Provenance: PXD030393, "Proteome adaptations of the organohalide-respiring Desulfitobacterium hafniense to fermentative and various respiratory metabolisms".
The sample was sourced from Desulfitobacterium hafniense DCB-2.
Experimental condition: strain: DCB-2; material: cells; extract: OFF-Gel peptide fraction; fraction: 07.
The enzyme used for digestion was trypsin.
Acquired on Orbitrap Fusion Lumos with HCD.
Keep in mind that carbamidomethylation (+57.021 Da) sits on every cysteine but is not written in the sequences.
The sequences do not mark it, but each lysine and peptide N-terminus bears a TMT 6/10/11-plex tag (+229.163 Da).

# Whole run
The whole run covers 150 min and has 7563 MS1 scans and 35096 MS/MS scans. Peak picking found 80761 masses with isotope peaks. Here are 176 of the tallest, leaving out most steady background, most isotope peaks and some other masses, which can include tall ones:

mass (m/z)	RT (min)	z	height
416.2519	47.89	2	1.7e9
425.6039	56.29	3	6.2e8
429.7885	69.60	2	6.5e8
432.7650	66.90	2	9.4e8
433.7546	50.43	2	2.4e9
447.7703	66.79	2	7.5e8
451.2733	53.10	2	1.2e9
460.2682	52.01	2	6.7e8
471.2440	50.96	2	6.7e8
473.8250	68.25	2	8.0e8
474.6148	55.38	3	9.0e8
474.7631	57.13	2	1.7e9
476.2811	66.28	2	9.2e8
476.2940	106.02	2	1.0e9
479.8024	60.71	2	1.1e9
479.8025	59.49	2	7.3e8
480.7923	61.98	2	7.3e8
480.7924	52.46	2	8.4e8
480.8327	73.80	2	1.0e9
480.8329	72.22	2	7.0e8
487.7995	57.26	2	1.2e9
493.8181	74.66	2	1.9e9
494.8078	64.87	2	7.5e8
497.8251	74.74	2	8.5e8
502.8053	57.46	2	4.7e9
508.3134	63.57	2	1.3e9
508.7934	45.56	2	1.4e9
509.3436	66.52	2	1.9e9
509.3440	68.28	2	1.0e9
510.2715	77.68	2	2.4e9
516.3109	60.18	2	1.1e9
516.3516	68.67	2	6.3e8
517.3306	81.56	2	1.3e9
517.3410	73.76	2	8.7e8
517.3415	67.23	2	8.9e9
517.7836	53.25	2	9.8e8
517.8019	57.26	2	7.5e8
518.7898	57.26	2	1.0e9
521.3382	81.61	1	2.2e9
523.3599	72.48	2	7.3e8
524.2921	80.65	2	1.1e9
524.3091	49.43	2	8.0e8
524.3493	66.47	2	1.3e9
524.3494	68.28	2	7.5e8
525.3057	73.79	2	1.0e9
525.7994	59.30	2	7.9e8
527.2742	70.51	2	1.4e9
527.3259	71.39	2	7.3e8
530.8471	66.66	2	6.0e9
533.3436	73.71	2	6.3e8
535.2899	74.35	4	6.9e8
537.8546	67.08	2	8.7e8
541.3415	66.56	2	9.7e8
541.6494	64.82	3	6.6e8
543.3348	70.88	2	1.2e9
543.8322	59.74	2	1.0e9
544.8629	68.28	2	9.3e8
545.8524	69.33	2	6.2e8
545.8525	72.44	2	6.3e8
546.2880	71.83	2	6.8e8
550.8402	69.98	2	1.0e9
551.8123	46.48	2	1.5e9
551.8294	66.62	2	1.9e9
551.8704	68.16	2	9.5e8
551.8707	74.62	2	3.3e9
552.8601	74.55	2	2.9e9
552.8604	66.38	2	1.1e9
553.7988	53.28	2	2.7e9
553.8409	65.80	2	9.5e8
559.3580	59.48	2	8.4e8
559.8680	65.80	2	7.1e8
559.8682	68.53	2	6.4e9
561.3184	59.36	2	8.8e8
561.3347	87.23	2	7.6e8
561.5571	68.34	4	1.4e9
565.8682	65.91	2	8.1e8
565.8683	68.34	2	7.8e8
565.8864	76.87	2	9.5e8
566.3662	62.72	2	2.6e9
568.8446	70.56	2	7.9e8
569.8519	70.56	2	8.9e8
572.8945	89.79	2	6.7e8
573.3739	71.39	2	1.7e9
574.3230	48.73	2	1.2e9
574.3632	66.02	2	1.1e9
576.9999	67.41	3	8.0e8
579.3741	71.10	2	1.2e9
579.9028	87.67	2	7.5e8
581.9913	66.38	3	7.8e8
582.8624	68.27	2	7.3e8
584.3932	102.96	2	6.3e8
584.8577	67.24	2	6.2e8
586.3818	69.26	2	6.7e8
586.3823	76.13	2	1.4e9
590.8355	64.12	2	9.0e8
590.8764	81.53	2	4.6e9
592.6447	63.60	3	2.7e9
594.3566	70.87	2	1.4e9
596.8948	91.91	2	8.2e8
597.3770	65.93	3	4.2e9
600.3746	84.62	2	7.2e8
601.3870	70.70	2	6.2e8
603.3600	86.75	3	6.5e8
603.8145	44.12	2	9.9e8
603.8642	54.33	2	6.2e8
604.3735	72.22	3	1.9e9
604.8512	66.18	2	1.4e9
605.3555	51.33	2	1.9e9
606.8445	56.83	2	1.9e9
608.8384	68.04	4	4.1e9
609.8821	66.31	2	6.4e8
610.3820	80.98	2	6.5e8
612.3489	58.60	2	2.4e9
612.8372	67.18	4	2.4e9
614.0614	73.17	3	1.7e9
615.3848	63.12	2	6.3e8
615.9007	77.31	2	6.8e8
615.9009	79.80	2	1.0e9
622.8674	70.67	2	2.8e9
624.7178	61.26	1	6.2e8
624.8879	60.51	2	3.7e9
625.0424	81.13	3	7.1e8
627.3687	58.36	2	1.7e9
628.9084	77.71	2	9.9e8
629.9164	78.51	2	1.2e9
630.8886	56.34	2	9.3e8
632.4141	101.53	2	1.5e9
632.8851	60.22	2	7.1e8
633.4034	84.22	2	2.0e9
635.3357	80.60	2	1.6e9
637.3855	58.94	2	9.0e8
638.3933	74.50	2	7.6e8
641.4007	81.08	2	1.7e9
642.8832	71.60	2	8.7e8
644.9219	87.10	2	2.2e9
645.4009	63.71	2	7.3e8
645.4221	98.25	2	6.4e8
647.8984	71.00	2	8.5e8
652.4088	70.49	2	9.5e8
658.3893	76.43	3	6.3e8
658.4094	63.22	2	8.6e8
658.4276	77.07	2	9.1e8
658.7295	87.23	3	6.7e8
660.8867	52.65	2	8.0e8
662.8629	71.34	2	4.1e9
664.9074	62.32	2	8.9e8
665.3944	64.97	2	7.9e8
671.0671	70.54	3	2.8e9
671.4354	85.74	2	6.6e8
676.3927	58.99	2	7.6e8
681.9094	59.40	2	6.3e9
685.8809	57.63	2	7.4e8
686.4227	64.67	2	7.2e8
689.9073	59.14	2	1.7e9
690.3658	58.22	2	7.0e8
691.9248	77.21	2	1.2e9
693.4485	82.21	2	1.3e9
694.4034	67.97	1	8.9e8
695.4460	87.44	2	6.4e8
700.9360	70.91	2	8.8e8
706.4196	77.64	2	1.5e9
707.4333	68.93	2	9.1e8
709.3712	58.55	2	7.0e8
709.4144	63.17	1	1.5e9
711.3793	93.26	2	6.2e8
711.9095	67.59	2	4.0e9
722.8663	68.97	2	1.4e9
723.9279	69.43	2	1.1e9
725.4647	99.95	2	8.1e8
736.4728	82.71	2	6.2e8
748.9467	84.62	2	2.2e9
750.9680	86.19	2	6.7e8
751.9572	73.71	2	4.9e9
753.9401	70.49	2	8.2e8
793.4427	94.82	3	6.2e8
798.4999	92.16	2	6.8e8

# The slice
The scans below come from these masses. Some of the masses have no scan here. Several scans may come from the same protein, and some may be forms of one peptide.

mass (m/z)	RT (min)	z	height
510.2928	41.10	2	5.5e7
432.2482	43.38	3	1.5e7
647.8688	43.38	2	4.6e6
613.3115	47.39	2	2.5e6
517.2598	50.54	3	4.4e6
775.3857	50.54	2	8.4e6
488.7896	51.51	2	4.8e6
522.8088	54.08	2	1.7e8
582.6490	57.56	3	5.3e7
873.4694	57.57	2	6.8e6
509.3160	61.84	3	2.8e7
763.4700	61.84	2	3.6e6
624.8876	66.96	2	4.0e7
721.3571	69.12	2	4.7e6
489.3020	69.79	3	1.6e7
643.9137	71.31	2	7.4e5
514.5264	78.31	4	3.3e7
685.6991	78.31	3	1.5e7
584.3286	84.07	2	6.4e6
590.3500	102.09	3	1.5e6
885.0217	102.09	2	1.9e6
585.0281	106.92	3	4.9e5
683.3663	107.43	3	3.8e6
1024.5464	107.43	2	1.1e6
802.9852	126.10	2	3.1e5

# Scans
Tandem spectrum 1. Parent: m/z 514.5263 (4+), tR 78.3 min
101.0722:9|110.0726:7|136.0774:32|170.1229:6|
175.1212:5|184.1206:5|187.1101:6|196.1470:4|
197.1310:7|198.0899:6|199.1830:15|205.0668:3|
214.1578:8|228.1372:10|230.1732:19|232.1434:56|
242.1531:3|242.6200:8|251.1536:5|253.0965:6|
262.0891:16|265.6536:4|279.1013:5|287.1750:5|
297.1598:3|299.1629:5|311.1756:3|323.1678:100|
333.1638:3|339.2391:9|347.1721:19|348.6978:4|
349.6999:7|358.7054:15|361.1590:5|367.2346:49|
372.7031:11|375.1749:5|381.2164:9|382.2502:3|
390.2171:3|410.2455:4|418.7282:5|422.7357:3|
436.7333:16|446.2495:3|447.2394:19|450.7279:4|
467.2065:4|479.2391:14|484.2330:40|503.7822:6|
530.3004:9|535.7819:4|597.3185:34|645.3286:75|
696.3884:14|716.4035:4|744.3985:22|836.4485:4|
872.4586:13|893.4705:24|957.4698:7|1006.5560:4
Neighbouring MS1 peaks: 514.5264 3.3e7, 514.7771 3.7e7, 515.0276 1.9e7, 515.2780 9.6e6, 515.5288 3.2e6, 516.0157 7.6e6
Peptide call: HYDVQLIGGM(+15.99)VLHDGR, confident, 99%
Protein: Protein translocase subunit SecA (secA, Q24MT3)
Explained peaks:
| m/z | ion |
|---|---|
| 323.1678 | b3^2 |
| 645.3286 | b3 |
| 232.1434 | y2 |
| 367.2346 | b1 |
| 484.2330 | y4 |
| 597.3185 | y5 |
| 136.0774 | imm(Y) |
| 893.4705 | y9-CH4SO |
| 744.3985 | b4 |
| 447.2394 | y9-CH4SO^2 |
| 347.1721 | y3 |
| 230.1732 | intact tag |
| 262.0891 | internal GGM(+15.99) |
| 436.7333 | b5^2 |
| 479.2391 | y9^2 |
| 696.3884 | y6 |
| 872.4586 | b5 |
| 372.7031 | b4^2 |
| 228.1372 | internal VQ |
| 530.3004 | b2 |
| 101.0722 | imm(Q) |
| 339.2391 | a1 |
| 242.6200 | y4^2 |
| 214.1578 | internal QL-CO |
| 957.4698 | y9 |
| 110.0726 | imm(H) |
| 253.0965 | internal HD |
| 503.7822 | y10-CH4SO^2 |
| 175.1212 | y1 |
| 299.1629 | y5^2 |
| 418.7282 | y8-CH4SO^2 |
| 279.1013 | internal YD |
| 361.1590 | internal GGM(+15.99)V |
| 251.1536 | internal LH |
| 184.1206 | b1^2 |
| 375.1749 | internal IGGM(+15.99) |
| 535.7819 | y10^2 |
| 1006.5560 | y10-CH4SO |
| 467.2065 | y4-NH3 |
| 836.4485 | y8-CH4SO |
| 265.6536 | b2^2 |
| 348.6978 | y6^2 |
| 450.7279 | y8^2 |
| 716.4035 | a4 |
| 205.0668 | internal GM(+15.99) |
| 242.1531 | internal QL |

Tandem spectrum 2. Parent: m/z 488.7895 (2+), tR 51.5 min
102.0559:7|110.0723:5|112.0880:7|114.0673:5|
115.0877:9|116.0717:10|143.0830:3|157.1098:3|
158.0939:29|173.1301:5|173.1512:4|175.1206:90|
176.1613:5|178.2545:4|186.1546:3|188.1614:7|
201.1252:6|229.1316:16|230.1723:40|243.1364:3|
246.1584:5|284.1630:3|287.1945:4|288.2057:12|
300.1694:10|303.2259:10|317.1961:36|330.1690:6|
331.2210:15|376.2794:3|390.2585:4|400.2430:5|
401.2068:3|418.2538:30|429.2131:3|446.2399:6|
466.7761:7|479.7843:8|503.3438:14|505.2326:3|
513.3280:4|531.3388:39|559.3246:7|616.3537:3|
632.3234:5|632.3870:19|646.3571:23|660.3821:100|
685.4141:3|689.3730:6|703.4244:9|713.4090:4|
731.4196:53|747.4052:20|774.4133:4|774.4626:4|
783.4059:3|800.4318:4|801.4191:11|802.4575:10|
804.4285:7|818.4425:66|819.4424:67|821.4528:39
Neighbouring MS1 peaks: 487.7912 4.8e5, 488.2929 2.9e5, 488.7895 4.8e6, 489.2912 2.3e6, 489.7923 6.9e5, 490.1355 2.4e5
Peptide call: TSLEAAR, confident, 99%
Protein: Anti-sigma-W factor RsiW (Dhaf_2249, B8FSR9)
Explained peaks:
| m/z | ion |
|---|---|
| 660.3821 | b4 |
| 175.1206 | y1 |
| 731.4196 | b5 |
| 230.1723 | intact tag |
| 531.3388 | b3 |
| 317.1961 | y3 |
| 418.2538 | b2 |
| 158.0939 | y1-NH3 |
| 646.3571 | y6 |
| 632.3870 | a4 |
| 229.1316 | y2-NH3 |
| 331.2210 | b1 |
| 503.3438 | a3 |
| 300.1694 | y3-NH3 |
| 802.4575 | b6 |
| 303.2259 | a1 |
| 703.4244 | a5 |
| 115.0877 | internal AA-CO |
| 479.7843 | p-H2O^2 |
| 112.0880 | imm(R-NH3) |
| 559.3246 | y5 |
| 102.0559 | imm(E) |
| 201.1252 | internal SL |
| 330.1690 | internal SLE |
| 446.2399 | y4 |
| 173.1301 | internal SL-CO |
| 246.1584 | y2 |
| 400.2430 | b2-H2O |
| 774.4626 | a6 |
| 390.2585 | a2 |
| 513.3280 | b3-H2O |
| 713.4090 | b5-H2O |
| 143.0830 | internal AA |
| 429.2131 | y4-NH3 |
| 157.1098 | y1-H2O |
| 401.2068 | internal SLEA |
| 243.1364 | internal LE |

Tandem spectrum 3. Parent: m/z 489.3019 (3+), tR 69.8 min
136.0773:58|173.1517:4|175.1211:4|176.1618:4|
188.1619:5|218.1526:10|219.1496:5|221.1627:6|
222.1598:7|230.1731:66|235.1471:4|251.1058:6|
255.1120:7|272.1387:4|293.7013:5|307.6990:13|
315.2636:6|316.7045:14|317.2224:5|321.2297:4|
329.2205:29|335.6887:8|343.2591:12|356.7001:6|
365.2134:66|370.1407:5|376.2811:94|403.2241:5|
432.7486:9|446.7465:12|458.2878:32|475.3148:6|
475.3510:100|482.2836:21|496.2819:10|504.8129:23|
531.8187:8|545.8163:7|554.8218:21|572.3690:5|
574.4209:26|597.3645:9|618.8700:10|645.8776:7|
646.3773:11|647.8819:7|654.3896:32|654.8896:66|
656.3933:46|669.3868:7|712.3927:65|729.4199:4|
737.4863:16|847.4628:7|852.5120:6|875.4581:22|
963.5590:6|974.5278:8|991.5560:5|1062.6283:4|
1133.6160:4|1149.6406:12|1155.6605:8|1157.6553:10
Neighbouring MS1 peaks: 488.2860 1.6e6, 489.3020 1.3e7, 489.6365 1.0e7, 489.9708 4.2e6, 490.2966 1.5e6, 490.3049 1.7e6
Peptide call: LDRDYVVK, confident, 99%
Protein: Protein translocase subunit SecA (secA, Q24MT3)
Explained peaks:
| m/z | ion |
|---|---|
| 475.3510 | y2 |
| 376.2811 | y1 |
| 230.1731 | intact tag |
| 365.2134 | b4^2 |
| 712.3927 | b4-NH3 |
| 136.0773 | imm(Y) |
| 458.2878 | b2 |
| 574.4209 | y3 |
| 504.8129 | y6^2 |
| 875.4581 | b5-NH3 |
| 737.4863 | y4 |
| 307.6990 | b3^2 |
| 446.7465 | b5^2 |
| 343.2591 | b1 |
| 496.2819 | b6^2 |
| 597.3645 | b3-NH3 |
| 974.5278 | b6-NH3 |
| 545.8163 | b7^2 |
| 315.2636 | a1 |
| 963.5590 | a6 |
| 852.5120 | y5 |
| 356.7001 | b4-NH3^2 |
| 991.5560 | b6 |
| 729.4199 | b4 |
| 272.1387 | internal DR |

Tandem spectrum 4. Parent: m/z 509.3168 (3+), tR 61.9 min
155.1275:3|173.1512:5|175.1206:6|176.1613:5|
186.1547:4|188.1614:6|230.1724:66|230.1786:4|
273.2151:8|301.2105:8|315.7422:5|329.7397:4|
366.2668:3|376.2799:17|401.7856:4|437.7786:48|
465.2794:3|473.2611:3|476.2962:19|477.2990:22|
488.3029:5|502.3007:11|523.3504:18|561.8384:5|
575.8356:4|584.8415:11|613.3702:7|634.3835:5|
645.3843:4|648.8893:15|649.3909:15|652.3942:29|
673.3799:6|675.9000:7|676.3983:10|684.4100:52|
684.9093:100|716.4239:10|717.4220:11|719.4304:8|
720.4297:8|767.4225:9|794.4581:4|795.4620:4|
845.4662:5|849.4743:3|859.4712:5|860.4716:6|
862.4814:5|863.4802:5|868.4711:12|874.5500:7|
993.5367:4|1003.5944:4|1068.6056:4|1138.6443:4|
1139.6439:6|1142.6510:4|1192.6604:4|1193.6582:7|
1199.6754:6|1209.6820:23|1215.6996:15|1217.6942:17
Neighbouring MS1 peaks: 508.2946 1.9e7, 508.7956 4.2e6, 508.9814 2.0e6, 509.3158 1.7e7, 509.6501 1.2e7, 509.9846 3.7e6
Peptide call: AKTDEFK, confident, 99%
Protein: Protein translocase subunit SecA (secA, Q24MT3)
Explained peaks:
| m/z | ion |
|---|---|
| 230.1724 | intact tag |
| 437.7786 | b4^2 |
| 652.3942 | y3 |
| 523.3504 | y2 |
| 376.2799 | y1 |
| 868.4711 | y5 |
| 502.3007 | b5^2 |
| 767.4225 | y4 |
| 301.2105 | b1 |
| 273.2151 | a1 |
| 613.3702 | y6^2 |
| 874.5500 | b4 |
| 634.3835 | y3-H2O |
| 575.8356 | b6^2 |
| 329.7397 | b2^2 |
| 1003.5944 | b5 |

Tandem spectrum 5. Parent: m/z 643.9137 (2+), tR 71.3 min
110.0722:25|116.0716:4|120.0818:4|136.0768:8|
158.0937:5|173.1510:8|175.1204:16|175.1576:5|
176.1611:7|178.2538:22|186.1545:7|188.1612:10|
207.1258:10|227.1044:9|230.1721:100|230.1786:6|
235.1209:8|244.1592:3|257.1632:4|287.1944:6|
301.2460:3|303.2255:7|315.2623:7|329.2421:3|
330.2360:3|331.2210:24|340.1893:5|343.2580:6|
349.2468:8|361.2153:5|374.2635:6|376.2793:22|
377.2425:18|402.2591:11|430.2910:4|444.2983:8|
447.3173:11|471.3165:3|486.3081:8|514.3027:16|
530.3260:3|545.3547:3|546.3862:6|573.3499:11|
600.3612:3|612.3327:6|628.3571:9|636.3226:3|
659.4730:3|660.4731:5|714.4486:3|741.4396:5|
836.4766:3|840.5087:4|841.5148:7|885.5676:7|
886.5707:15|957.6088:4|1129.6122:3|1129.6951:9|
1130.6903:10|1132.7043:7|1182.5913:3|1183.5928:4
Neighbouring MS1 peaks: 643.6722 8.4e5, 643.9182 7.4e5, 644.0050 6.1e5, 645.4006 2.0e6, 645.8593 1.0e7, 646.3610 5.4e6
Peptide call: TAPEIVAK, confident, 99%
Protein: Anaerobic dimethyl sulfoxide reductase subunit C (Dhaf_1282, B8G220)
Explained peaks:
| m/z | ion |
|---|---|
| 230.1721 | intact tag |
| 331.2210 | b1 |
| 376.2793 | y1 |
| 402.2591 | b2 |
| 447.3173 | y2 |
| 628.3571 | b4 |
| 885.5676 | y6 |
| 303.2255 | a1 |
| 374.2635 | a2 |
| 546.3862 | y3 |
| 741.4396 | b5 |
| 340.1893 | internal PEI |
| 840.5087 | b6 |
| 430.2910 | y2-NH3 |
| 659.4730 | y4 |
| 600.3612 | a4 |
| 471.3165 | a3 |
| 330.2360 | y4^2 |

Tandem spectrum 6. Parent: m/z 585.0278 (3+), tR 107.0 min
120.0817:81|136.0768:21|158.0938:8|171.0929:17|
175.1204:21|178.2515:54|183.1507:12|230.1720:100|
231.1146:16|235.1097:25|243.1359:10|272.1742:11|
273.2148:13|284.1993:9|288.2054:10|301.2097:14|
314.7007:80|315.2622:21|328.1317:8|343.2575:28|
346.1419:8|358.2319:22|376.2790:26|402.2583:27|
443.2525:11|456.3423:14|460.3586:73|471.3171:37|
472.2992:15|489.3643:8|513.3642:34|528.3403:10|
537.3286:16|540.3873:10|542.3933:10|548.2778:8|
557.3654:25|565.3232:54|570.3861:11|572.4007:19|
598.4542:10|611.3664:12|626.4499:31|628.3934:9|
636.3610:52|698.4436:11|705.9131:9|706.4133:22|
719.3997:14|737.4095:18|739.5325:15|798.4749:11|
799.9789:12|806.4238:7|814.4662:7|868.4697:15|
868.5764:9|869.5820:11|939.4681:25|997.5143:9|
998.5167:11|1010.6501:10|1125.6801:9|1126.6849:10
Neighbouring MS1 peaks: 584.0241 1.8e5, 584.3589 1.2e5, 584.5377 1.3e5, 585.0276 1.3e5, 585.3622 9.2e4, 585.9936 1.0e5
Peptide call: IIGLLEAADLRSPR, confident, 99%
Protein: Septum site-determining protein MinD (Dhaf_4346, B8FUT1)
Explained peaks:
| m/z | ion |
|---|---|
| 230.1720 | intact tag |
| 314.7007 | y5^2 |
| 513.3642 | b3 |
| 626.4499 | b4 |
| 343.2575 | b1 |
| 315.2622 | a1 |
| 175.1204 | y1 |
| 739.5325 | b5 |
| 868.4697 | y8-NH3 |
| 456.3423 | b2 |
| 611.3664 | y5-NH3 |
| 272.1742 | y2 |
| 443.2525 | y8^2 |
| 1126.6849 | b9 M+1 |
| 598.4542 | a4 |
| 1010.6501 | b8 |
| 868.5764 | b6 |
| 1125.6801 | b9 |
| 705.9131 | y13^2 |
| 997.5143 | y9-NH3 |
| 628.3934 | y5 |
| 284.1993 | internal IGL |
| 158.0938 | y1-NH3 |
| 814.4662 | y7 |

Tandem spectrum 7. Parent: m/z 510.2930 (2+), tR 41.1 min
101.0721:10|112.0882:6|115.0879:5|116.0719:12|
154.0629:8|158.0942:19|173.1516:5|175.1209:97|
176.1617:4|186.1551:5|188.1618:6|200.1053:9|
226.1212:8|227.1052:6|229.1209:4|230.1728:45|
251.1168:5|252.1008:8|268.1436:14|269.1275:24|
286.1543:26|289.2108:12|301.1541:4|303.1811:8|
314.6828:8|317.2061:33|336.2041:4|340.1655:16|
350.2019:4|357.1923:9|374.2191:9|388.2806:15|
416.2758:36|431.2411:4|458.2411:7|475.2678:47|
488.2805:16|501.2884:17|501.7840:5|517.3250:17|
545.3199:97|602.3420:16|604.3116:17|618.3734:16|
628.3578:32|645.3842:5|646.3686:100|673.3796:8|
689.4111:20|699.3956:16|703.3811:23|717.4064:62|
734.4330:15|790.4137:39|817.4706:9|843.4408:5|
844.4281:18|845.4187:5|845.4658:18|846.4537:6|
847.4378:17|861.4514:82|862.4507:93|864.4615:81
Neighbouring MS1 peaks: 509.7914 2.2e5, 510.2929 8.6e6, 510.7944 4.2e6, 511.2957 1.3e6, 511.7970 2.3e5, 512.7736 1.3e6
Peptide call: SVETAQR, confident, 99%
Protein: Protein translocase subunit SecA (secA, Q24MT3)
Explained peaks:
| m/z | ion |
|---|---|
| 646.3686 | b4 |
| 545.3199 | b3 |
| 175.1209 | y1 |
| 717.4064 | b5 |
| 475.2678 | y4 |
| 230.1728 | intact tag |
| 416.2758 | b2 |
| 317.2061 | b1 |
| 628.3578 | b4-H2O |
| 286.1543 | y2-NH3 |
| 703.3811 | y6 |
| 689.4111 | a5 |
| 158.0942 | y1-NH3 |
| 845.4658 | b6 |
| 604.3116 | y5 |
| 517.3250 | a3 |
| 501.2884 | p-H2O^2 |
| 699.3956 | b5-H2O |
| 618.3734 | a4 |
| 388.2806 | a2 |
| 289.2108 | a1 |
| 101.0721 | imm(Q) |
| 374.2191 | y3 |
| 200.1053 | internal AQ |
| 817.4706 | a6 |
| 357.1923 | y3-NH3 |
| 303.1811 | y2 |
| 458.2411 | y4-NH3 |
| 112.0882 | imm(R-NH3) |
| 501.7840 | p-NH3^2 |
| 229.1209 | internal VE |
| 301.1541 | internal TAQ |

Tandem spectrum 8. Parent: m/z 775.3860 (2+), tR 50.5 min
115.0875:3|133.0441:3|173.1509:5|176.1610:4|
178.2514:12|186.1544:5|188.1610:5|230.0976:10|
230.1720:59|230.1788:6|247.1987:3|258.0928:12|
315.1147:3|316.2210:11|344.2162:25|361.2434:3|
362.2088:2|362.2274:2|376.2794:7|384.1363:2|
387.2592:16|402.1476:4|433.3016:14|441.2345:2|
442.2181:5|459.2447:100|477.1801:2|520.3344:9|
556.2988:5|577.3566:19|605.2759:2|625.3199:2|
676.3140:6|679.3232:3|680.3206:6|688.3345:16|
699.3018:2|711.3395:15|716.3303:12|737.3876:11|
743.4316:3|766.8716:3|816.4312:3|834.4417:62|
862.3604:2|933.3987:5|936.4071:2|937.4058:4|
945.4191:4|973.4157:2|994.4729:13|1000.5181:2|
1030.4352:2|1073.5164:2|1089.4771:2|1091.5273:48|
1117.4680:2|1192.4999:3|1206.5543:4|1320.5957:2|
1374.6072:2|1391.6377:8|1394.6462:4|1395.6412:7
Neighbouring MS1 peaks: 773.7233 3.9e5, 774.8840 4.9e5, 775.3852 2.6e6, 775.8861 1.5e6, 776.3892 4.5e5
Peptide call: NDPCPCGSGK, confident, 99%
Protein: Protein translocase subunit SecA (secA, Q24MT3)
Explained peaks:
| m/z | ion |
|---|---|
| 459.2447 | b2 |
| 834.4417 | y6 |
| 230.1720 | intact tag |
| 1091.5273 | y8 |
| 344.2162 | b1 |
| 577.3566 | y4 |
| 688.3345 | a4 |
| 433.3016 | y2 |
| 994.4729 | y7 |
| 258.0928 | internal PC |
| 716.3303 | b4 |
| 737.3876 | y5 |
| 316.2210 | a1 |
| 230.0976 | internal PC-CO |
| 520.3344 | y3 |
| 376.2794 | y1 |
| 556.2988 | b3 |
| 442.2181 | b2-NH3 |
| 1206.5543 | y9 |
| 945.4191 | a6 |
| 402.1476 | internal PCGS |
| 816.4312 | y6-H2O |
| 133.0441 | imm(C(cam)) |
| 766.8716 | p-NH3^2 |
| 315.1147 | internal PCG |
| 1117.4680 | b8 |
| 1030.4352 | b7 |
| 1073.5164 | y8-H2O |
| 1089.4771 | a8 |
| 699.3018 | b4-NH3 |
| 973.4157 | b6 |
| 441.2345 | b2-H2O |

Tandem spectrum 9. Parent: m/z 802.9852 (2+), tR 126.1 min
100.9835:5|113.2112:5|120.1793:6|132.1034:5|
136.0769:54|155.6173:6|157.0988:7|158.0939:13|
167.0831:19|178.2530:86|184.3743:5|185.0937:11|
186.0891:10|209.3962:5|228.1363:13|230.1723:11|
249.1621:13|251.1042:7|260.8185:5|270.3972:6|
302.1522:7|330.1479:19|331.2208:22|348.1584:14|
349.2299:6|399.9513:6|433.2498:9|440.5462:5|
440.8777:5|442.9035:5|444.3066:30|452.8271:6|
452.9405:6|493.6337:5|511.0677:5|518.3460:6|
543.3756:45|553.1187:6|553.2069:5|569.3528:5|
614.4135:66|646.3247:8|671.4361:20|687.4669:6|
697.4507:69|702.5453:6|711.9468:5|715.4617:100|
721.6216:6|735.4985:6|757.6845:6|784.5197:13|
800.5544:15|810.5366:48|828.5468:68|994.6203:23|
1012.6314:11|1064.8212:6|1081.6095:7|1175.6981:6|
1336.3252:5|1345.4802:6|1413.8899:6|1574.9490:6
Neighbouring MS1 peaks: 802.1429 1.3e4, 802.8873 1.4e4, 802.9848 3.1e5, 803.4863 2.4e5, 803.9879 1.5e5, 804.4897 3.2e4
Peptide call: TLVATLPSYLNAL, confident, 99%
Protein: Protein translocase subunit SecA (secA, Q24MT3)
Explained peaks:
| m/z | ion |
|---|---|
| 715.4617 | b5 |
| 697.4507 | b5-H2O |
| 828.5468 | b6 |
| 614.4135 | b4 |
| 136.0769 | imm(Y) |
| 810.5366 | b6-H2O |
| 543.3756 | b3 |
| 444.3066 | b2 |
| 994.6203 | b8-H2O |
| 331.2208 | b1 |
| 167.0831 | internal PS-H2O |
| 330.1479 | internal PSY-H2O |
| 800.5544 | a6 |
| 348.1584 | internal PSY |
| 158.0939 | internal NA-CO |
| 228.1363 | internal LN |
| 185.0937 | internal PS |
| 230.1723 | intact tag |
| 1012.6314 | b8 |
| 186.0891 | internal NA |
| 646.3247 | internal PSYLNA |
| 157.0988 | internal PS-CO |
| 251.1042 | internal SY |
| 687.4669 | a5 |
| 1175.6981 | b9 |
| 132.1034 | y1 |

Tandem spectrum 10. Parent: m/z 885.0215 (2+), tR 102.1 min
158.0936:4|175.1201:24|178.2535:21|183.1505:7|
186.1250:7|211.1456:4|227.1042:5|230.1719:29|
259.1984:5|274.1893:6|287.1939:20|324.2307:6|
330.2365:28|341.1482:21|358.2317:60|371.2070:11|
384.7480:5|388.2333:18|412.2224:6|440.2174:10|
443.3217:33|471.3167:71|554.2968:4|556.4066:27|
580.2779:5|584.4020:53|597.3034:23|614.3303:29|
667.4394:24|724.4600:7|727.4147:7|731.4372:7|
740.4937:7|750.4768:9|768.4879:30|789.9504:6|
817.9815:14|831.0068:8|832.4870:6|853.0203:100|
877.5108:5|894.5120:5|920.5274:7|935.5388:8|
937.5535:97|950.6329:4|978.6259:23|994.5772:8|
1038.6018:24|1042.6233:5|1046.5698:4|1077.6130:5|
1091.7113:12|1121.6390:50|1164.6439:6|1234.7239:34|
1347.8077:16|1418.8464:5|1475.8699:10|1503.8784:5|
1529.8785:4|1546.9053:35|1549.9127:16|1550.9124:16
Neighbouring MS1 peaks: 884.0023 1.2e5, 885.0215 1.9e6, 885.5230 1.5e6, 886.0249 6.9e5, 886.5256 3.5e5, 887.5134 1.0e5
Peptide call: GALLM(+15.99)TPLLPENVR, confident, 99%
Protein: Anti-sigma-W factor RsiW (Dhaf_2249, B8FSR9)
Explained peaks:
| m/z | ion |
|---|---|
| 853.0203 | p-CH4SO^2 |
| 937.5535 | y8 |
| 471.3167 | b3 |
| 358.2317 | b2 |
| 584.4020 | b4 |
| 1121.6390 | y10-CH4SO |
| 1234.7239 | y11-CH4SO |
| 443.3217 | a3 |
| 768.4879 | b6-CH4SO |
| 614.3303 | y5 |
| 230.1719 | intact tag |
| 330.2365 | a2 |
| 556.4066 | a4 |
| 175.1201 | y1 |
| 1038.6018 | y9 |
| 667.4394 | b5-CH4SO |
| 597.3034 | y5-NH3 |
| 978.6259 | b8-CH4SO |
| 341.1482 | internal PEN |
| 287.1939 | b1 |
| 388.2333 | y3 |
| 1347.8077 | y12-CH4SO |
| 1091.7113 | b9-CH4SO |
| 371.2070 | y3-NH3 |
| 440.2174 | internal PENV |
| 727.4147 | y6 |
| 731.4372 | b5 |
| 920.5274 | y8-NH3 |
| 183.1505 | internal PL-CO |
| 832.4870 | b6 |
| 274.1893 | y2 |
| 324.2307 | internal PLL |
| 1042.6233 | b8 |
| 227.1042 | internal PE |
| 259.1984 | a1 |
| 1418.8464 | y13-CH4SO |
| 211.1456 | internal PL |
| 158.0936 | y1-NH3 |

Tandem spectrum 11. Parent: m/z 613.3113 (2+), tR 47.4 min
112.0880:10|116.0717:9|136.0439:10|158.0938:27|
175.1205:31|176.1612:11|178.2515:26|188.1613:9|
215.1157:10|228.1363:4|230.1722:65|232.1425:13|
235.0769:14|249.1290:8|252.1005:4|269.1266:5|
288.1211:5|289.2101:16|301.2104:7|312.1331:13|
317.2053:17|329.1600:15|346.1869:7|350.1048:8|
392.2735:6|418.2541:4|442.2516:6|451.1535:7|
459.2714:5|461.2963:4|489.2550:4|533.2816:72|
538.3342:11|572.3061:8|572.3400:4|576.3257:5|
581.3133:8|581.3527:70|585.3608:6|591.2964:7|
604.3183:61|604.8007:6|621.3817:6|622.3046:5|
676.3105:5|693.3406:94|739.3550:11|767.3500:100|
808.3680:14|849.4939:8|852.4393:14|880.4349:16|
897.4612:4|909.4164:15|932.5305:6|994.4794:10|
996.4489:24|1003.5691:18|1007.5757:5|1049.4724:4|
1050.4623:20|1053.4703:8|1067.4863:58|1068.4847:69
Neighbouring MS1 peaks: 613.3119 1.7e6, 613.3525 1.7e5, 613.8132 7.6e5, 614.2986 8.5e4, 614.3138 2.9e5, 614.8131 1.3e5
Peptide call: STDAM(+31.99)INGR, fairly confident, 90%
Protein: Flagellar hook protein FlgE (Dhaf_4124, B8FTP1)
Explained peaks:
| m/z | ion |
|---|---|
| 767.3500 | b5 |
| 693.3406 | y6 |
| 533.2816 | b3 |
| 230.1722 | intact tag |
| 604.3183 | b4 |
| 175.1205 | y1 |
| 158.0938 | y1-NH3 |
| 317.2053 | b1 |
| 289.2101 | a1 |
| 880.4349 | b6 |
| 909.4164 | y8 |
| 329.1600 | y3-NH3 |
| 808.3680 | y7 |
| 852.4393 | a6 |
| 235.0769 | internal AM(+31.99) |
| 232.1425 | y2 |
| 739.3550 | a5 |
| 112.0880 | imm(R-NH3) |
| 994.4794 | b7 |
| 215.1157 | y2-NH3 |
| 350.1048 | internal DAM(+31.99) |
| 346.1869 | y3 |
| 451.1535 | internal TDAM(+31.99) |
| 604.8007 | p-NH3^2 |
| 459.2714 | y4 |
| 288.1211 | internal TDA |
| 622.3046 | y5 |
| 676.3105 | y6-NH3 |
| 576.3257 | a4 |
| 418.2541 | b2 |
| 228.1363 | internal IN |

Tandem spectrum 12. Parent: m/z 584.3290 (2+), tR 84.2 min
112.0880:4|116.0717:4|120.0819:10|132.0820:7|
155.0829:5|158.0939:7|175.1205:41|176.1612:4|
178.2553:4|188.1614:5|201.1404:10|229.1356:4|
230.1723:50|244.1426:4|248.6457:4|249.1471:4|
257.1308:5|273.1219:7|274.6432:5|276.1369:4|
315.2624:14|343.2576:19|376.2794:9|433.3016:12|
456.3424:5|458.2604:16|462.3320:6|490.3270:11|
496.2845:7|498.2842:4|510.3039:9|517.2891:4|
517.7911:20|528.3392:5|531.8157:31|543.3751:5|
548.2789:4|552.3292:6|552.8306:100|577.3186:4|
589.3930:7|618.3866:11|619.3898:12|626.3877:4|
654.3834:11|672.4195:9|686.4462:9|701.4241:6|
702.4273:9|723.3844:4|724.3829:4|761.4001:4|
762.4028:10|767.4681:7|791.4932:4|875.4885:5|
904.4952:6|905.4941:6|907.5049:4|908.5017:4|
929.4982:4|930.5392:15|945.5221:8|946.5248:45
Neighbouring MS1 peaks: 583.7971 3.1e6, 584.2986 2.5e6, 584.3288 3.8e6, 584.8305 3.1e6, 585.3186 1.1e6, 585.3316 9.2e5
Peptide call: LFQM(+15.99)LDR, fairly confident, 90%
Protein: Transcriptional regulator, Crp/Fnr family (Dhaf_0714, B8FVZ2)
Explained peaks:
| m/z | ion |
|---|---|
| 230.1723 | intact tag |
| 175.1205 | y1 |
| 343.2576 | b1 |
| 315.2624 | a1 |
| 618.3866 | b3 |
| 490.3270 | b2 |
| 120.0819 | imm(F) |
| 158.0939 | y1-NH3 |
| 273.1219 | y2-NH3 |
| 462.3320 | a2 |
| 112.0880 | imm(R-NH3) |

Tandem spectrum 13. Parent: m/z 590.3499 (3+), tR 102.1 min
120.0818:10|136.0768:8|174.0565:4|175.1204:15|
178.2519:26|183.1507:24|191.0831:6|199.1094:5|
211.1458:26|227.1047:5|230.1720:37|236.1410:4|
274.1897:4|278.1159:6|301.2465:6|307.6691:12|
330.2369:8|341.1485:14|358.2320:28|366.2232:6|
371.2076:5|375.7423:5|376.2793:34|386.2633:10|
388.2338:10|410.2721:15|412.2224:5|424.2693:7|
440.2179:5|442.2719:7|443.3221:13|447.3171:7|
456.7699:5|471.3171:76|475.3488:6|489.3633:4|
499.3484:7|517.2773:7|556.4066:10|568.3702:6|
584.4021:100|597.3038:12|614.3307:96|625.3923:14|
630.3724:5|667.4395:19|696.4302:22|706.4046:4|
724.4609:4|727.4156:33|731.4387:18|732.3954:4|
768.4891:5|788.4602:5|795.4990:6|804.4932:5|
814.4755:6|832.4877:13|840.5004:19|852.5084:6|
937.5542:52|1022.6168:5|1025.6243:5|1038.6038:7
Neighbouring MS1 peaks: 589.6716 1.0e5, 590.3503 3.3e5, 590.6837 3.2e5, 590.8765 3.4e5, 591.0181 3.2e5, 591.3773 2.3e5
The same neutral mass as scan 10, in a different charge state and at about the same time. The peaks in common include that scan's b6, y1, y2, y3, y5, y6, y8 and y9.
Peptide call: GALLM(+15.99)TPLLPENVR, confident, 99%
Protein: Anti-sigma-W factor RsiW (Dhaf_2249, B8FSR9)
Explained peaks:
| m/z | ion |
|---|---|
| 584.4021 | b4 |
| 614.3307 | y5 |
| 471.3171 | b3 |
| 937.5542 | y8 |
| 230.1720 | intact tag |
| 727.4156 | y6 |
| 358.2320 | b2 |
| 211.1458 | internal PL |
| 183.1507 | internal PL-CO |
| 840.5004 | y7 |
| 667.4395 | b5-CH4SO |
| 731.4387 | b5 |
| 175.1204 | y1 |
| 341.1485 | internal PEN |
| 832.4877 | b6 |
| 443.3221 | a3 |
| 597.3038 | y5-NH3 |
| 307.6691 | y5^2 |
| 556.4066 | a4 |
| 388.2338 | y3 |
| 330.2369 | a2 |
| 1038.6038 | y9 |
| 517.2773 | y4 |
| 814.4755 | b6-H2O |
| 440.2179 | internal PENV |
| 371.2076 | y3-NH3 |
| 768.4891 | b6-CH4SO |
| 199.1094 | internal TP |
| 227.1047 | internal PE |
| 804.4932 | a6 |
| 706.4046 | y12^2 |
| 274.1897 | y2 |

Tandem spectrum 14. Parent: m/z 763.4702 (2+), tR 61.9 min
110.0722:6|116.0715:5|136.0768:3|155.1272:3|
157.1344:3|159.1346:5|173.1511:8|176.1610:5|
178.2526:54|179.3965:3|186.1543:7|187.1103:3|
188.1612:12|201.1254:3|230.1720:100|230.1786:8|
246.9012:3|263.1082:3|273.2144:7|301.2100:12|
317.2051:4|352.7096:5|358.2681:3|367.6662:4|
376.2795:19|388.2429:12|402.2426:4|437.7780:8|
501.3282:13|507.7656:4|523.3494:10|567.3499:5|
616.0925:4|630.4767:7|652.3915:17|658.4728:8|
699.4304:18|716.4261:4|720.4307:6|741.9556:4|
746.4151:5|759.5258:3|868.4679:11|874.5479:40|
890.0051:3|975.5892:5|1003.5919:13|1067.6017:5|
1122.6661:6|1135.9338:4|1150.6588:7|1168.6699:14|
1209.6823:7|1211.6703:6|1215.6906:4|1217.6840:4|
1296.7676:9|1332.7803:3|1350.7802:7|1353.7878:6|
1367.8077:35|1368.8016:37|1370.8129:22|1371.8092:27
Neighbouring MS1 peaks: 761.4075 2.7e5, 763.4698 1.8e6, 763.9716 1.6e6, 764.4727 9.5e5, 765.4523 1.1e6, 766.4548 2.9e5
Same neutral mass as scan 4, in a different charge state and at about the same time. Shared peaks include scan 4's b1, b4, b4^2, b5, y1, y2, y3 and y5.
Peptide call: AKTDEFK, confident, 99%
Protein: Protein translocase subunit SecA (secA, Q24MT3)
Explained peaks:
| m/z | ion |
|---|---|
| 230.1720 | intact tag |
| 874.5479 | b4 |
| 376.2795 | y1 |
| 652.3915 | y3 |
| 1003.5919 | b5 |
| 301.2100 | b1 |
| 868.4679 | y5 |
| 523.3494 | y2 |
| 658.4728 | b2 |
| 437.7780 | b4^2 |
| 630.4767 | a2 |
| 1150.6588 | b6 |
| 273.2144 | a1 |
| 1122.6661 | a6 |
| 759.5258 | b3 |
| 358.2681 | y1-H2O |

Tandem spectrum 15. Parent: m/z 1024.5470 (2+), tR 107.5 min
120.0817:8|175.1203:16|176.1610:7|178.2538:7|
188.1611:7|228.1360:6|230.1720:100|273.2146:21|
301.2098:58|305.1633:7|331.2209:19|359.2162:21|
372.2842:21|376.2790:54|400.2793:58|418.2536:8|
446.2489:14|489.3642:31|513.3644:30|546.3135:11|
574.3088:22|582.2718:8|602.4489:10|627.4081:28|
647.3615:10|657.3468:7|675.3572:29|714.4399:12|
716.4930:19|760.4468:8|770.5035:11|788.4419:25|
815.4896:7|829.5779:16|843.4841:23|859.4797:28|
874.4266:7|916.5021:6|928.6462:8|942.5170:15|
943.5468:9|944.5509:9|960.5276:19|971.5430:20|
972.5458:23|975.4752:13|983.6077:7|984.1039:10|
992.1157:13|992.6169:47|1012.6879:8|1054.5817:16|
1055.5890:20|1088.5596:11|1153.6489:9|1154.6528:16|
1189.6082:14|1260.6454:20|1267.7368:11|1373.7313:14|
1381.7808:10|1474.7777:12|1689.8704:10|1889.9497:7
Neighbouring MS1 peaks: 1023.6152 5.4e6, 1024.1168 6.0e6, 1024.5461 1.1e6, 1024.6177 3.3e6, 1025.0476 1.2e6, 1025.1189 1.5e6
Peptide call: ESQTLATITFQNYFR, confident, 99%
Protein: Protein translocase subunit SecA (secA, Q24MT3)
Explained peaks:
| m/z | ion |
|---|---|
| 230.1720 | intact tag |
| 675.3572 | b4 |
| 859.4797 | b6 |
| 788.4419 | b5 |
| 574.3088 | b3 |
| 359.2162 | b1 |
| 1260.6454 | y10 |
| 960.5276 | b7 |
| 331.2209 | a1 |
| 175.1203 | y1 |
| 942.5170 | b7-H2O |
| 446.2489 | b2 |
| 1189.6082 | y9 |
| 1373.7313 | y11 |
| 975.4752 | y7 |
| 1474.7777 | y12 |
| 1088.5596 | y8 |
| 546.3135 | a3 |
| 1689.8704 | y14 |
| 647.3615 | a4 |
| 418.2536 | a2 |
| 120.0817 | imm(F) |
| 760.4468 | a5 |
| 582.2718 | y4-NH3 |
| 305.1633 | y2-NH3 |
| 874.4266 | y6 |
| 657.3468 | b4-H2O |
Apparently also in the isolation window: AVLNSEQM(+15.99)VLNIIK (2+), giving y1 376.2790, b2 400.2793, y2 489.3642, b3 513.3644, y3 602.4489, b4 627.4081, b5 714.4399, y4 716.4930, y5 829.5779, b6 843.4841, y6 928.6462, b7 971.5430

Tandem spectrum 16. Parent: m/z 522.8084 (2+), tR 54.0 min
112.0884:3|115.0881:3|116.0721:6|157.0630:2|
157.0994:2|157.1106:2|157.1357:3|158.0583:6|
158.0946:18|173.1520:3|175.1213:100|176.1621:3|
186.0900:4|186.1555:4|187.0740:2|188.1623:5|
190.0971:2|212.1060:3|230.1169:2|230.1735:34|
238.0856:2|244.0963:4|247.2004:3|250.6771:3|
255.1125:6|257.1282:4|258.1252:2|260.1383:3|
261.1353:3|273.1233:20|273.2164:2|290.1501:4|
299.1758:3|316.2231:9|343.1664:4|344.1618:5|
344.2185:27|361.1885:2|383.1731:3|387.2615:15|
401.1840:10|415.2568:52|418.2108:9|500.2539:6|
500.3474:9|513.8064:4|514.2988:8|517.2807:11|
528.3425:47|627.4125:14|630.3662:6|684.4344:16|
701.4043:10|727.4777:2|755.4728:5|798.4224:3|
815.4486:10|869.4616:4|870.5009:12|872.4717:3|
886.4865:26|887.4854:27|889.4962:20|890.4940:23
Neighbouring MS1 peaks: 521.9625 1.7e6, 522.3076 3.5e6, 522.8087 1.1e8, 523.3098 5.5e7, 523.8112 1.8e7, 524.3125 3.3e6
Peptide call: NAIVGADR, confident, 99%
Protein: Septum site-determining protein MinD (Dhaf_4346, B8FUT1)
Explained peaks:
| m/z | ion |
|---|---|
| 175.1213 | y1 |
| 415.2568 | b2 |
| 528.3425 | b3 |
| 230.1735 | intact tag |
| 344.2185 | b1 |
| 273.1233 | y2-NH3 |
| 158.0946 | y1-NH3 |
| 684.4344 | b5 |
| 387.2615 | a2 |
| 627.4125 | b4 |
| 870.5009 | b7 |
| 517.2807 | y5 |
| 401.1840 | y4-NH3 |
| 701.4043 | y7 |
| 418.2108 | y4 |
| 316.2231 | a1 |
| 500.3474 | a3 |
| 514.2988 | p-NH3^2 |
| 630.3662 | y6 |
| 500.2539 | y5-NH3 |
| 755.4728 | b6 |
| 344.1618 | y3-NH3 |
| 343.1664 | internal VGAD |
| 244.0963 | internal GAD |
| 290.1501 | y2 |
| 513.8064 | p-H2O^2 |
| 112.0884 | imm(R-NH3) |
| 157.1106 | y1-H2O |
| 727.4777 | a6 |
| 157.0994 | internal VG |
| 361.1885 | y3 |
| 187.0740 | internal AD |

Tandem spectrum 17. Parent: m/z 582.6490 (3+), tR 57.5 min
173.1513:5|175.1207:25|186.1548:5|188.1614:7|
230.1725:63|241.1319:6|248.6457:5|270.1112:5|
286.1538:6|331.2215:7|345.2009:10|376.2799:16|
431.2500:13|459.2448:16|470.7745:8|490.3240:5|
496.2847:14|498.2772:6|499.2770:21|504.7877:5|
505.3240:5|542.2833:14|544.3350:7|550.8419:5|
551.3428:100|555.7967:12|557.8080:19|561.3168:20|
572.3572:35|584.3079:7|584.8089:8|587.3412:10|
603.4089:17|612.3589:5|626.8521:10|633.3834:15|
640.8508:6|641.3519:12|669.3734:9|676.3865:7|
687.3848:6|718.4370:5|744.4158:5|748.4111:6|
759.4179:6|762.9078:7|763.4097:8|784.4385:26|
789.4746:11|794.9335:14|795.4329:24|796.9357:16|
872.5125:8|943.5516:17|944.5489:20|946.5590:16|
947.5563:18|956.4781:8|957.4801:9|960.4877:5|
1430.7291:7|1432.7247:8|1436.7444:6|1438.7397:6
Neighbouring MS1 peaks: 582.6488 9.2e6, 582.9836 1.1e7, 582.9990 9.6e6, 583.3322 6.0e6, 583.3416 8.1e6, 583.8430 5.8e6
Peptide call: DNM(+15.99)VTRPDGLVQR, confident, 99%
Protein: Protein translocase subunit SecA (secA, Q24MT3)
Explained peaks:
| m/z | ion |
|---|---|
| 230.1725 | intact tag |
| 572.3572 | y5 |
| 784.4385 | y7 |
| 175.1207 | y1 |
| 561.3168 | p-CH4SO^3 |
| 459.2448 | b2 |
| 542.2833 | b3-CH4SO |
| 431.2500 | a2 |
| 641.3519 | b4-CH4SO |
| 345.2009 | b1 |
| 669.3734 | y6-H2O |
| 470.7745 | y8^2 |
| 286.1538 | y2-NH3 |
| 687.3848 | y6 |

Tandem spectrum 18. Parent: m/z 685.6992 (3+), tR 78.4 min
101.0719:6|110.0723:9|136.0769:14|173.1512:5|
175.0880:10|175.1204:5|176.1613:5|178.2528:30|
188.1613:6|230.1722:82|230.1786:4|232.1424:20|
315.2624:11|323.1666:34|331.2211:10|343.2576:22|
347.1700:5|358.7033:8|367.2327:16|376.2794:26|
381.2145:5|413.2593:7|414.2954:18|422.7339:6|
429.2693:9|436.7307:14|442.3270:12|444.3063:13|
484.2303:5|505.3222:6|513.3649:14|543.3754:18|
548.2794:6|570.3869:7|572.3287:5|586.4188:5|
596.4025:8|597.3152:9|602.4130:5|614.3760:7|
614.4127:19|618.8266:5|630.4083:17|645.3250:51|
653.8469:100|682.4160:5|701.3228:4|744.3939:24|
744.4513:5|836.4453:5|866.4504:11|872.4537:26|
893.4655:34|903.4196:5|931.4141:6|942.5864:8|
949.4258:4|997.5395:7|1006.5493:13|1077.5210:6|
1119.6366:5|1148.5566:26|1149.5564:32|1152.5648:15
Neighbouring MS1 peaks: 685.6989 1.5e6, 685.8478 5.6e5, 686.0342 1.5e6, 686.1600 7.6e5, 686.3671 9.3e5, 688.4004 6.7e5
Same neutral mass as scan 1, in a different charge state and at about the same time. Recurring here: that scan's b4, b5, b5^2, y1, y2, y3, y4 and y5.
Peptide call: HYDVQLIGGM(+15.99)VLHDGR, confident, 99%
Protein: Protein translocase subunit SecA (secA, Q24MT3)
Explained peaks:
| m/z | ion |
|---|---|
| 230.1722 | intact tag |
| 645.3250 | b3 |
| 323.1666 | b3^2 |
| 893.4655 | y9-CH4SO |
| 872.4537 | b5 |
| 744.3939 | b4 |
| 232.1424 | y2 |
| 367.2327 | b1 |
| 436.7307 | b5^2 |
| 136.0769 | imm(Y) |
| 1006.5493 | y10-CH4SO |
| 110.0723 | imm(H) |
| 597.3152 | y5 |
| 101.0719 | imm(Q) |
| 175.1204 | y1 |
| 484.2303 | y4 |
| 836.4453 | y8-CH4SO |
| 347.1700 | y3 |
| 1119.6366 | y11-CH4SO |

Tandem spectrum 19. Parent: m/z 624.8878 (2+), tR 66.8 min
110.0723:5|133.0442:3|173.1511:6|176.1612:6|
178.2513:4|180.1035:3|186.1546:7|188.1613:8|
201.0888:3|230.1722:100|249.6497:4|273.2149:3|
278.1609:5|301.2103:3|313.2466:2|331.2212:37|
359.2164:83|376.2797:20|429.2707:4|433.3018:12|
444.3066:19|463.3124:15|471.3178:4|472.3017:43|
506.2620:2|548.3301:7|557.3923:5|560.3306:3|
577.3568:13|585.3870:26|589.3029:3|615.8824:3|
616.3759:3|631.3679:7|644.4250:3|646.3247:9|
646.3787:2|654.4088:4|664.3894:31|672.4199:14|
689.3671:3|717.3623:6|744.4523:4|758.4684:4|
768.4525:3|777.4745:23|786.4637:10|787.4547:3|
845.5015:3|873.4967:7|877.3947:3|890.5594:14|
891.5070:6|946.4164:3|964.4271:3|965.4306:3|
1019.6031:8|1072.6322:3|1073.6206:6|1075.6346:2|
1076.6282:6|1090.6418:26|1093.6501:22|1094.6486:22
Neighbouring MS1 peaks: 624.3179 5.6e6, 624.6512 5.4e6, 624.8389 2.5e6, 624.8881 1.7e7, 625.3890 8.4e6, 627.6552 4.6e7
Peptide call: EILSNSK, confident, 99%
Protein: AAA ATPase (Dhaf_0648, B8FVS7)
Explained peaks:
| m/z | ion |
|---|---|
| 230.1722 | intact tag |
| 359.2164 | b1 |
| 472.3017 | b2 |
| 331.2212 | a1 |
| 664.3894 | y4 |
| 585.3870 | b3 |
| 777.4745 | y5 |
| 376.2797 | y1 |
| 444.3066 | a2 |
| 463.3124 | y2 |
| 672.4199 | b4 |
| 890.5594 | y6 |
| 577.3568 | y3 |
| 786.4637 | b5 |
| 873.4967 | b6 |
| 557.3923 | a3 |
| 654.4088 | b4-H2O |
| 758.4684 | a5 |
| 644.4250 | a4 |
| 768.4525 | b5-H2O |
| 845.5015 | a6 |
| 560.3306 | y3-NH3 |
| 615.8824 | p-H2O^2 |
| 616.3759 | p-NH3^2 |
| 646.3787 | y4-H2O |

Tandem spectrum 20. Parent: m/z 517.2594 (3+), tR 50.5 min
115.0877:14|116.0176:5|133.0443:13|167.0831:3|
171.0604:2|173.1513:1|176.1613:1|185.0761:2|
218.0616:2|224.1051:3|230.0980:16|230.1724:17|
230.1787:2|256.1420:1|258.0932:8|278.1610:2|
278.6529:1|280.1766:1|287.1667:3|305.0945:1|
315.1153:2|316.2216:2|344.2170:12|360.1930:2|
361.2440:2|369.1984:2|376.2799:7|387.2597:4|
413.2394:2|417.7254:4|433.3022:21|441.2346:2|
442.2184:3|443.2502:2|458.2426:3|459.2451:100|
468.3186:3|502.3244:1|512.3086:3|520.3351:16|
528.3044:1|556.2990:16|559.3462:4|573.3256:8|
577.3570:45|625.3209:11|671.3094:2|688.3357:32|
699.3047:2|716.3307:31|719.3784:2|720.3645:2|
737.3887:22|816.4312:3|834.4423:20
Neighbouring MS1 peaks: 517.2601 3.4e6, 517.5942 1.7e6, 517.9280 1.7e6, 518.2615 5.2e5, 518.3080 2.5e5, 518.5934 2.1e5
Same neutral mass as scan 8, in a different charge state and at about the same time. Recurring here: that scan's b3, b4, y1, y2, y3, y4, y5 and y6.
Peptide call: NDPCPCGSGK, confident, 99%
Protein: Protein translocase subunit SecA (secA, Q24MT3)
Explained peaks:
| m/z | ion |
|---|---|
| 459.2451 | b2 |
| 577.3570 | y4 |
| 688.3357 | a4 |
| 716.3307 | b4 |
| 737.3887 | y5 |
| 433.3022 | y2 |
| 834.4423 | y6 |
| 230.1724 | intact tag |
| 556.2990 | b3 |
| 520.3351 | y3 |
| 230.0980 | internal PC-CO |
| 133.0443 | imm(C(cam)) |
| 344.2170 | b1 |
| 258.0932 | internal PC |
| 376.2799 | y1 |
| 417.7254 | y6^2 |
| 559.3462 | y4-H2O |
| 442.2184 | b2-NH3 |
| 816.4312 | y6-H2O |
| 719.3784 | y5-H2O |
| 441.2346 | b2-H2O |
| 316.2216 | a1 |
| 315.1153 | internal PCG |
| 720.3645 | y5-NH3 |
| 218.0616 | internal CG |
| 360.1930 | y5-H2O^2 |
| 369.1984 | y5^2 |
| 699.3047 | b4-NH3 |
| 305.0945 | internal CGS |
| 502.3244 | y3-H2O |
| 528.3044 | a3 |
| 280.1766 | y4-H2O^2 |

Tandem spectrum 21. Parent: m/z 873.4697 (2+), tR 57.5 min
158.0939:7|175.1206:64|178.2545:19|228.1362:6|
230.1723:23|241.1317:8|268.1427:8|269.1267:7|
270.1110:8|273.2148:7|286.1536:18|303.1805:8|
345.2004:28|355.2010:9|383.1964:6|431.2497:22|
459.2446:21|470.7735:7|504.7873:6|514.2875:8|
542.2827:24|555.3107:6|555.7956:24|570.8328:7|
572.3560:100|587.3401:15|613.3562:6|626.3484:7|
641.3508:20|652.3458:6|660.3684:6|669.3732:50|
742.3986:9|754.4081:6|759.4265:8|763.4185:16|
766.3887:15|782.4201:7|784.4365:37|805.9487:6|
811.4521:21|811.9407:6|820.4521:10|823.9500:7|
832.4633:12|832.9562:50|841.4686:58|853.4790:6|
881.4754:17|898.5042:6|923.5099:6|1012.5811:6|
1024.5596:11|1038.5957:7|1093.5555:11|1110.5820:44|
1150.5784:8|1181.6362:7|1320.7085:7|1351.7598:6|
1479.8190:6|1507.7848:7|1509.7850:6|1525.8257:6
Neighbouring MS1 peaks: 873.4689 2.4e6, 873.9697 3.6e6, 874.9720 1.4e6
Same neutral mass as scan 17, at another charge and at about the same time. The peaks in common include scan 17's b1, b2, y1, y5, y7 and y8^2.
Peptide call: DNM(+15.99)VTRPDGLVQR, confident, 99%
Protein: Protein translocase subunit SecA (secA, Q24MT3)
Explained peaks:
| m/z | ion |
|---|---|
| 572.3560 | y5 |
| 175.1206 | y1 |
| 841.4686 | p-CH4SO^2 |
| 669.3732 | y6-H2O |
| 1110.5820 | b8-CH4SO |
| 784.4365 | y7 |
| 345.2004 | b1 |
| 542.2827 | b3-CH4SO |
| 230.1723 | intact tag |
| 431.2497 | a2 |
| 459.2446 | b2 |
| 641.3508 | b4-CH4SO |
| 286.1536 | y2-NH3 |
| 1024.5596 | y9-NH3 |
| 742.3986 | b5-CH4SO |
| 270.1110 | internal PDG |
| 303.1805 | y2 |
| 470.7735 | y8^2 |
| 570.8328 | y10^2 |
| 158.0939 | y1-NH3 |
| 898.5042 | b6-CH4SO |
| 383.1964 | internal PDGL |
| 923.5099 | y8-NH3 |

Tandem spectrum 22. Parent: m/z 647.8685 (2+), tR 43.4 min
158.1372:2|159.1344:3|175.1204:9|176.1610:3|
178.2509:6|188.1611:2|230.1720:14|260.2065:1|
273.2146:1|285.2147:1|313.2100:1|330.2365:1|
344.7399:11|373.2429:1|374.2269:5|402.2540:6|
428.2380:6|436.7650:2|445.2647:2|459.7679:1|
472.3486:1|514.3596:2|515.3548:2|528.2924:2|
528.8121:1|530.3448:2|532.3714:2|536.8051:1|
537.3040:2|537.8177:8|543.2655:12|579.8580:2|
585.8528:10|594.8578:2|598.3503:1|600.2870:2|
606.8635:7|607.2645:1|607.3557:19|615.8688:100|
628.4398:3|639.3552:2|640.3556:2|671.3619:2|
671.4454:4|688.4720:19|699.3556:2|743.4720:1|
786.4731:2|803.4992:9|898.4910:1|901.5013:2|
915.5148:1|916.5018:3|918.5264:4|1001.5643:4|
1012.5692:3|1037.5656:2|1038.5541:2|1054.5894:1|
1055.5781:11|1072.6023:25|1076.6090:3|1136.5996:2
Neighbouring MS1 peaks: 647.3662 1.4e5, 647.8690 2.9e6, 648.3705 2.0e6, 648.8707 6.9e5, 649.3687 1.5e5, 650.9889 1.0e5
Peptide call: M(+15.99)DDGVKR, confident, 99%
Protein: Transcriptional regulator, Crp/Fnr family (Dhaf_0714, B8FVZ2)
Explained peaks:
| m/z | ion |
|---|---|
| 615.8688 | p-CH4SO^2 |
| 688.4720 | y4 |
| 230.1720 | intact tag |
| 543.2655 | b3-CH4SO |
| 344.7399 | y4^2 |
| 175.1204 | y1 |
| 803.4992 | y5 |
| 428.2380 | b2-CH4SO |
| 402.2540 | y5^2 |
| 918.5264 | y6 |
| 671.4454 | y4-NH3 |
| 600.2870 | b4-CH4SO |
| 786.4731 | y5-NH3 |
| 699.3556 | b5-CH4SO |
| 639.3552 | p-NH3^2 |
| 901.5013 | y6-NH3 |
| 515.3548 | y2-NH3 |
| 459.7679 | y6^2 |
| 607.2645 | b3 |

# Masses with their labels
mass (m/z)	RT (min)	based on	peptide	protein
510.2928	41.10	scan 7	SVETAQR	secA
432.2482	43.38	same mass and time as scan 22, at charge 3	M(+15.99)DDGVKR	Transcriptional regulator, Crp/Fnr family (B8FVZ2)
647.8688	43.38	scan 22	M(+15.99)DDGVKR	Transcriptional regulator, Crp/Fnr family (B8FVZ2)
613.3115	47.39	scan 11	STDAM(+31.99)INGR	Flagellar hook protein FlgE (B8FTP1)
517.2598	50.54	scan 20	NDPCPCGSGK	secA
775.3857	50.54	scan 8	NDPCPCGSGK	secA
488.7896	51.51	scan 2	TSLEAAR	Anti-sigma-W factor RsiW (B8FSR9)
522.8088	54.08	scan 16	NAIVGADR	Septum site-determining protein MinD (B8FUT1)
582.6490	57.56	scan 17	DNM(+15.99)VTRPDGLVQR	secA
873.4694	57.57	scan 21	DNM(+15.99)VTRPDGLVQR	secA
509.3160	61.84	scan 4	AKTDEFK	secA
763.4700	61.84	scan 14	AKTDEFK	secA
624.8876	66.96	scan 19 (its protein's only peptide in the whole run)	EILSNSK	AAA ATPase (B8FVS7) (rests on one peptide)
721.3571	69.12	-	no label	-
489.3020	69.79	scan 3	LDRDYVVK	secA
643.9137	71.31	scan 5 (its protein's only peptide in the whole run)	TAPEIVAK	Anaerobic dimethyl sulfoxide reductase subunit C (B8G220) (rests on one peptide)
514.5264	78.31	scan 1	HYDVQLIGGM(+15.99)VLHDGR	secA
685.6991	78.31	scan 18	HYDVQLIGGM(+15.99)VLHDGR	secA
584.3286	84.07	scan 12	LFQM(+15.99)LDR	Transcriptional regulator, Crp/Fnr family (B8FVZ2)
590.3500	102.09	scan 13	GALLM(+15.99)TPLLPENVR	Anti-sigma-W factor RsiW (B8FSR9)
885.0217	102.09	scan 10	GALLM(+15.99)TPLLPENVR	Anti-sigma-W factor RsiW (B8FSR9)
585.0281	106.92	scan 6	IIGLLEAADLRSPR	Septum site-determining protein MinD (B8FUT1)
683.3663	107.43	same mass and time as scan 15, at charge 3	ESQTLATITFQNYFR	secA
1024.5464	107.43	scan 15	ESQTLATITFQNYFR	secA
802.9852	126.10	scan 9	TLVATLPSYLNAL	secA

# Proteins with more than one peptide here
- Scans 1, 3, 4, 7, 8, 9, 14, 15, 17, 18, 20 and 21: 8 peptides of Protein translocase subunit SecA (secA, Q24MT3). These scans cover residues 42-48, 80-95, 106-118, 186-198, 301-308, 347-361, 576-582 and 815-824 of its 834 residues.
- Scans 2, 10 and 13: 2 peptides of Anti-sigma-W factor RsiW (Dhaf_2249, B8FSR9). These scans cover residues 210-216 and 317-330 of its 412 residues.
- Scans 6 and 16: 2 peptides of Septum site-determining protein MinD (Dhaf_4346, B8FUT1). These scans cover residues 130-137 and 155-168 of its 264 residues.
- Scans 12 and 22: 2 peptides of Transcriptional regulator, Crp/Fnr family (Dhaf_0714, B8FVZ2). These scans cover residues 1-7 and 197-203 of its 232 residues.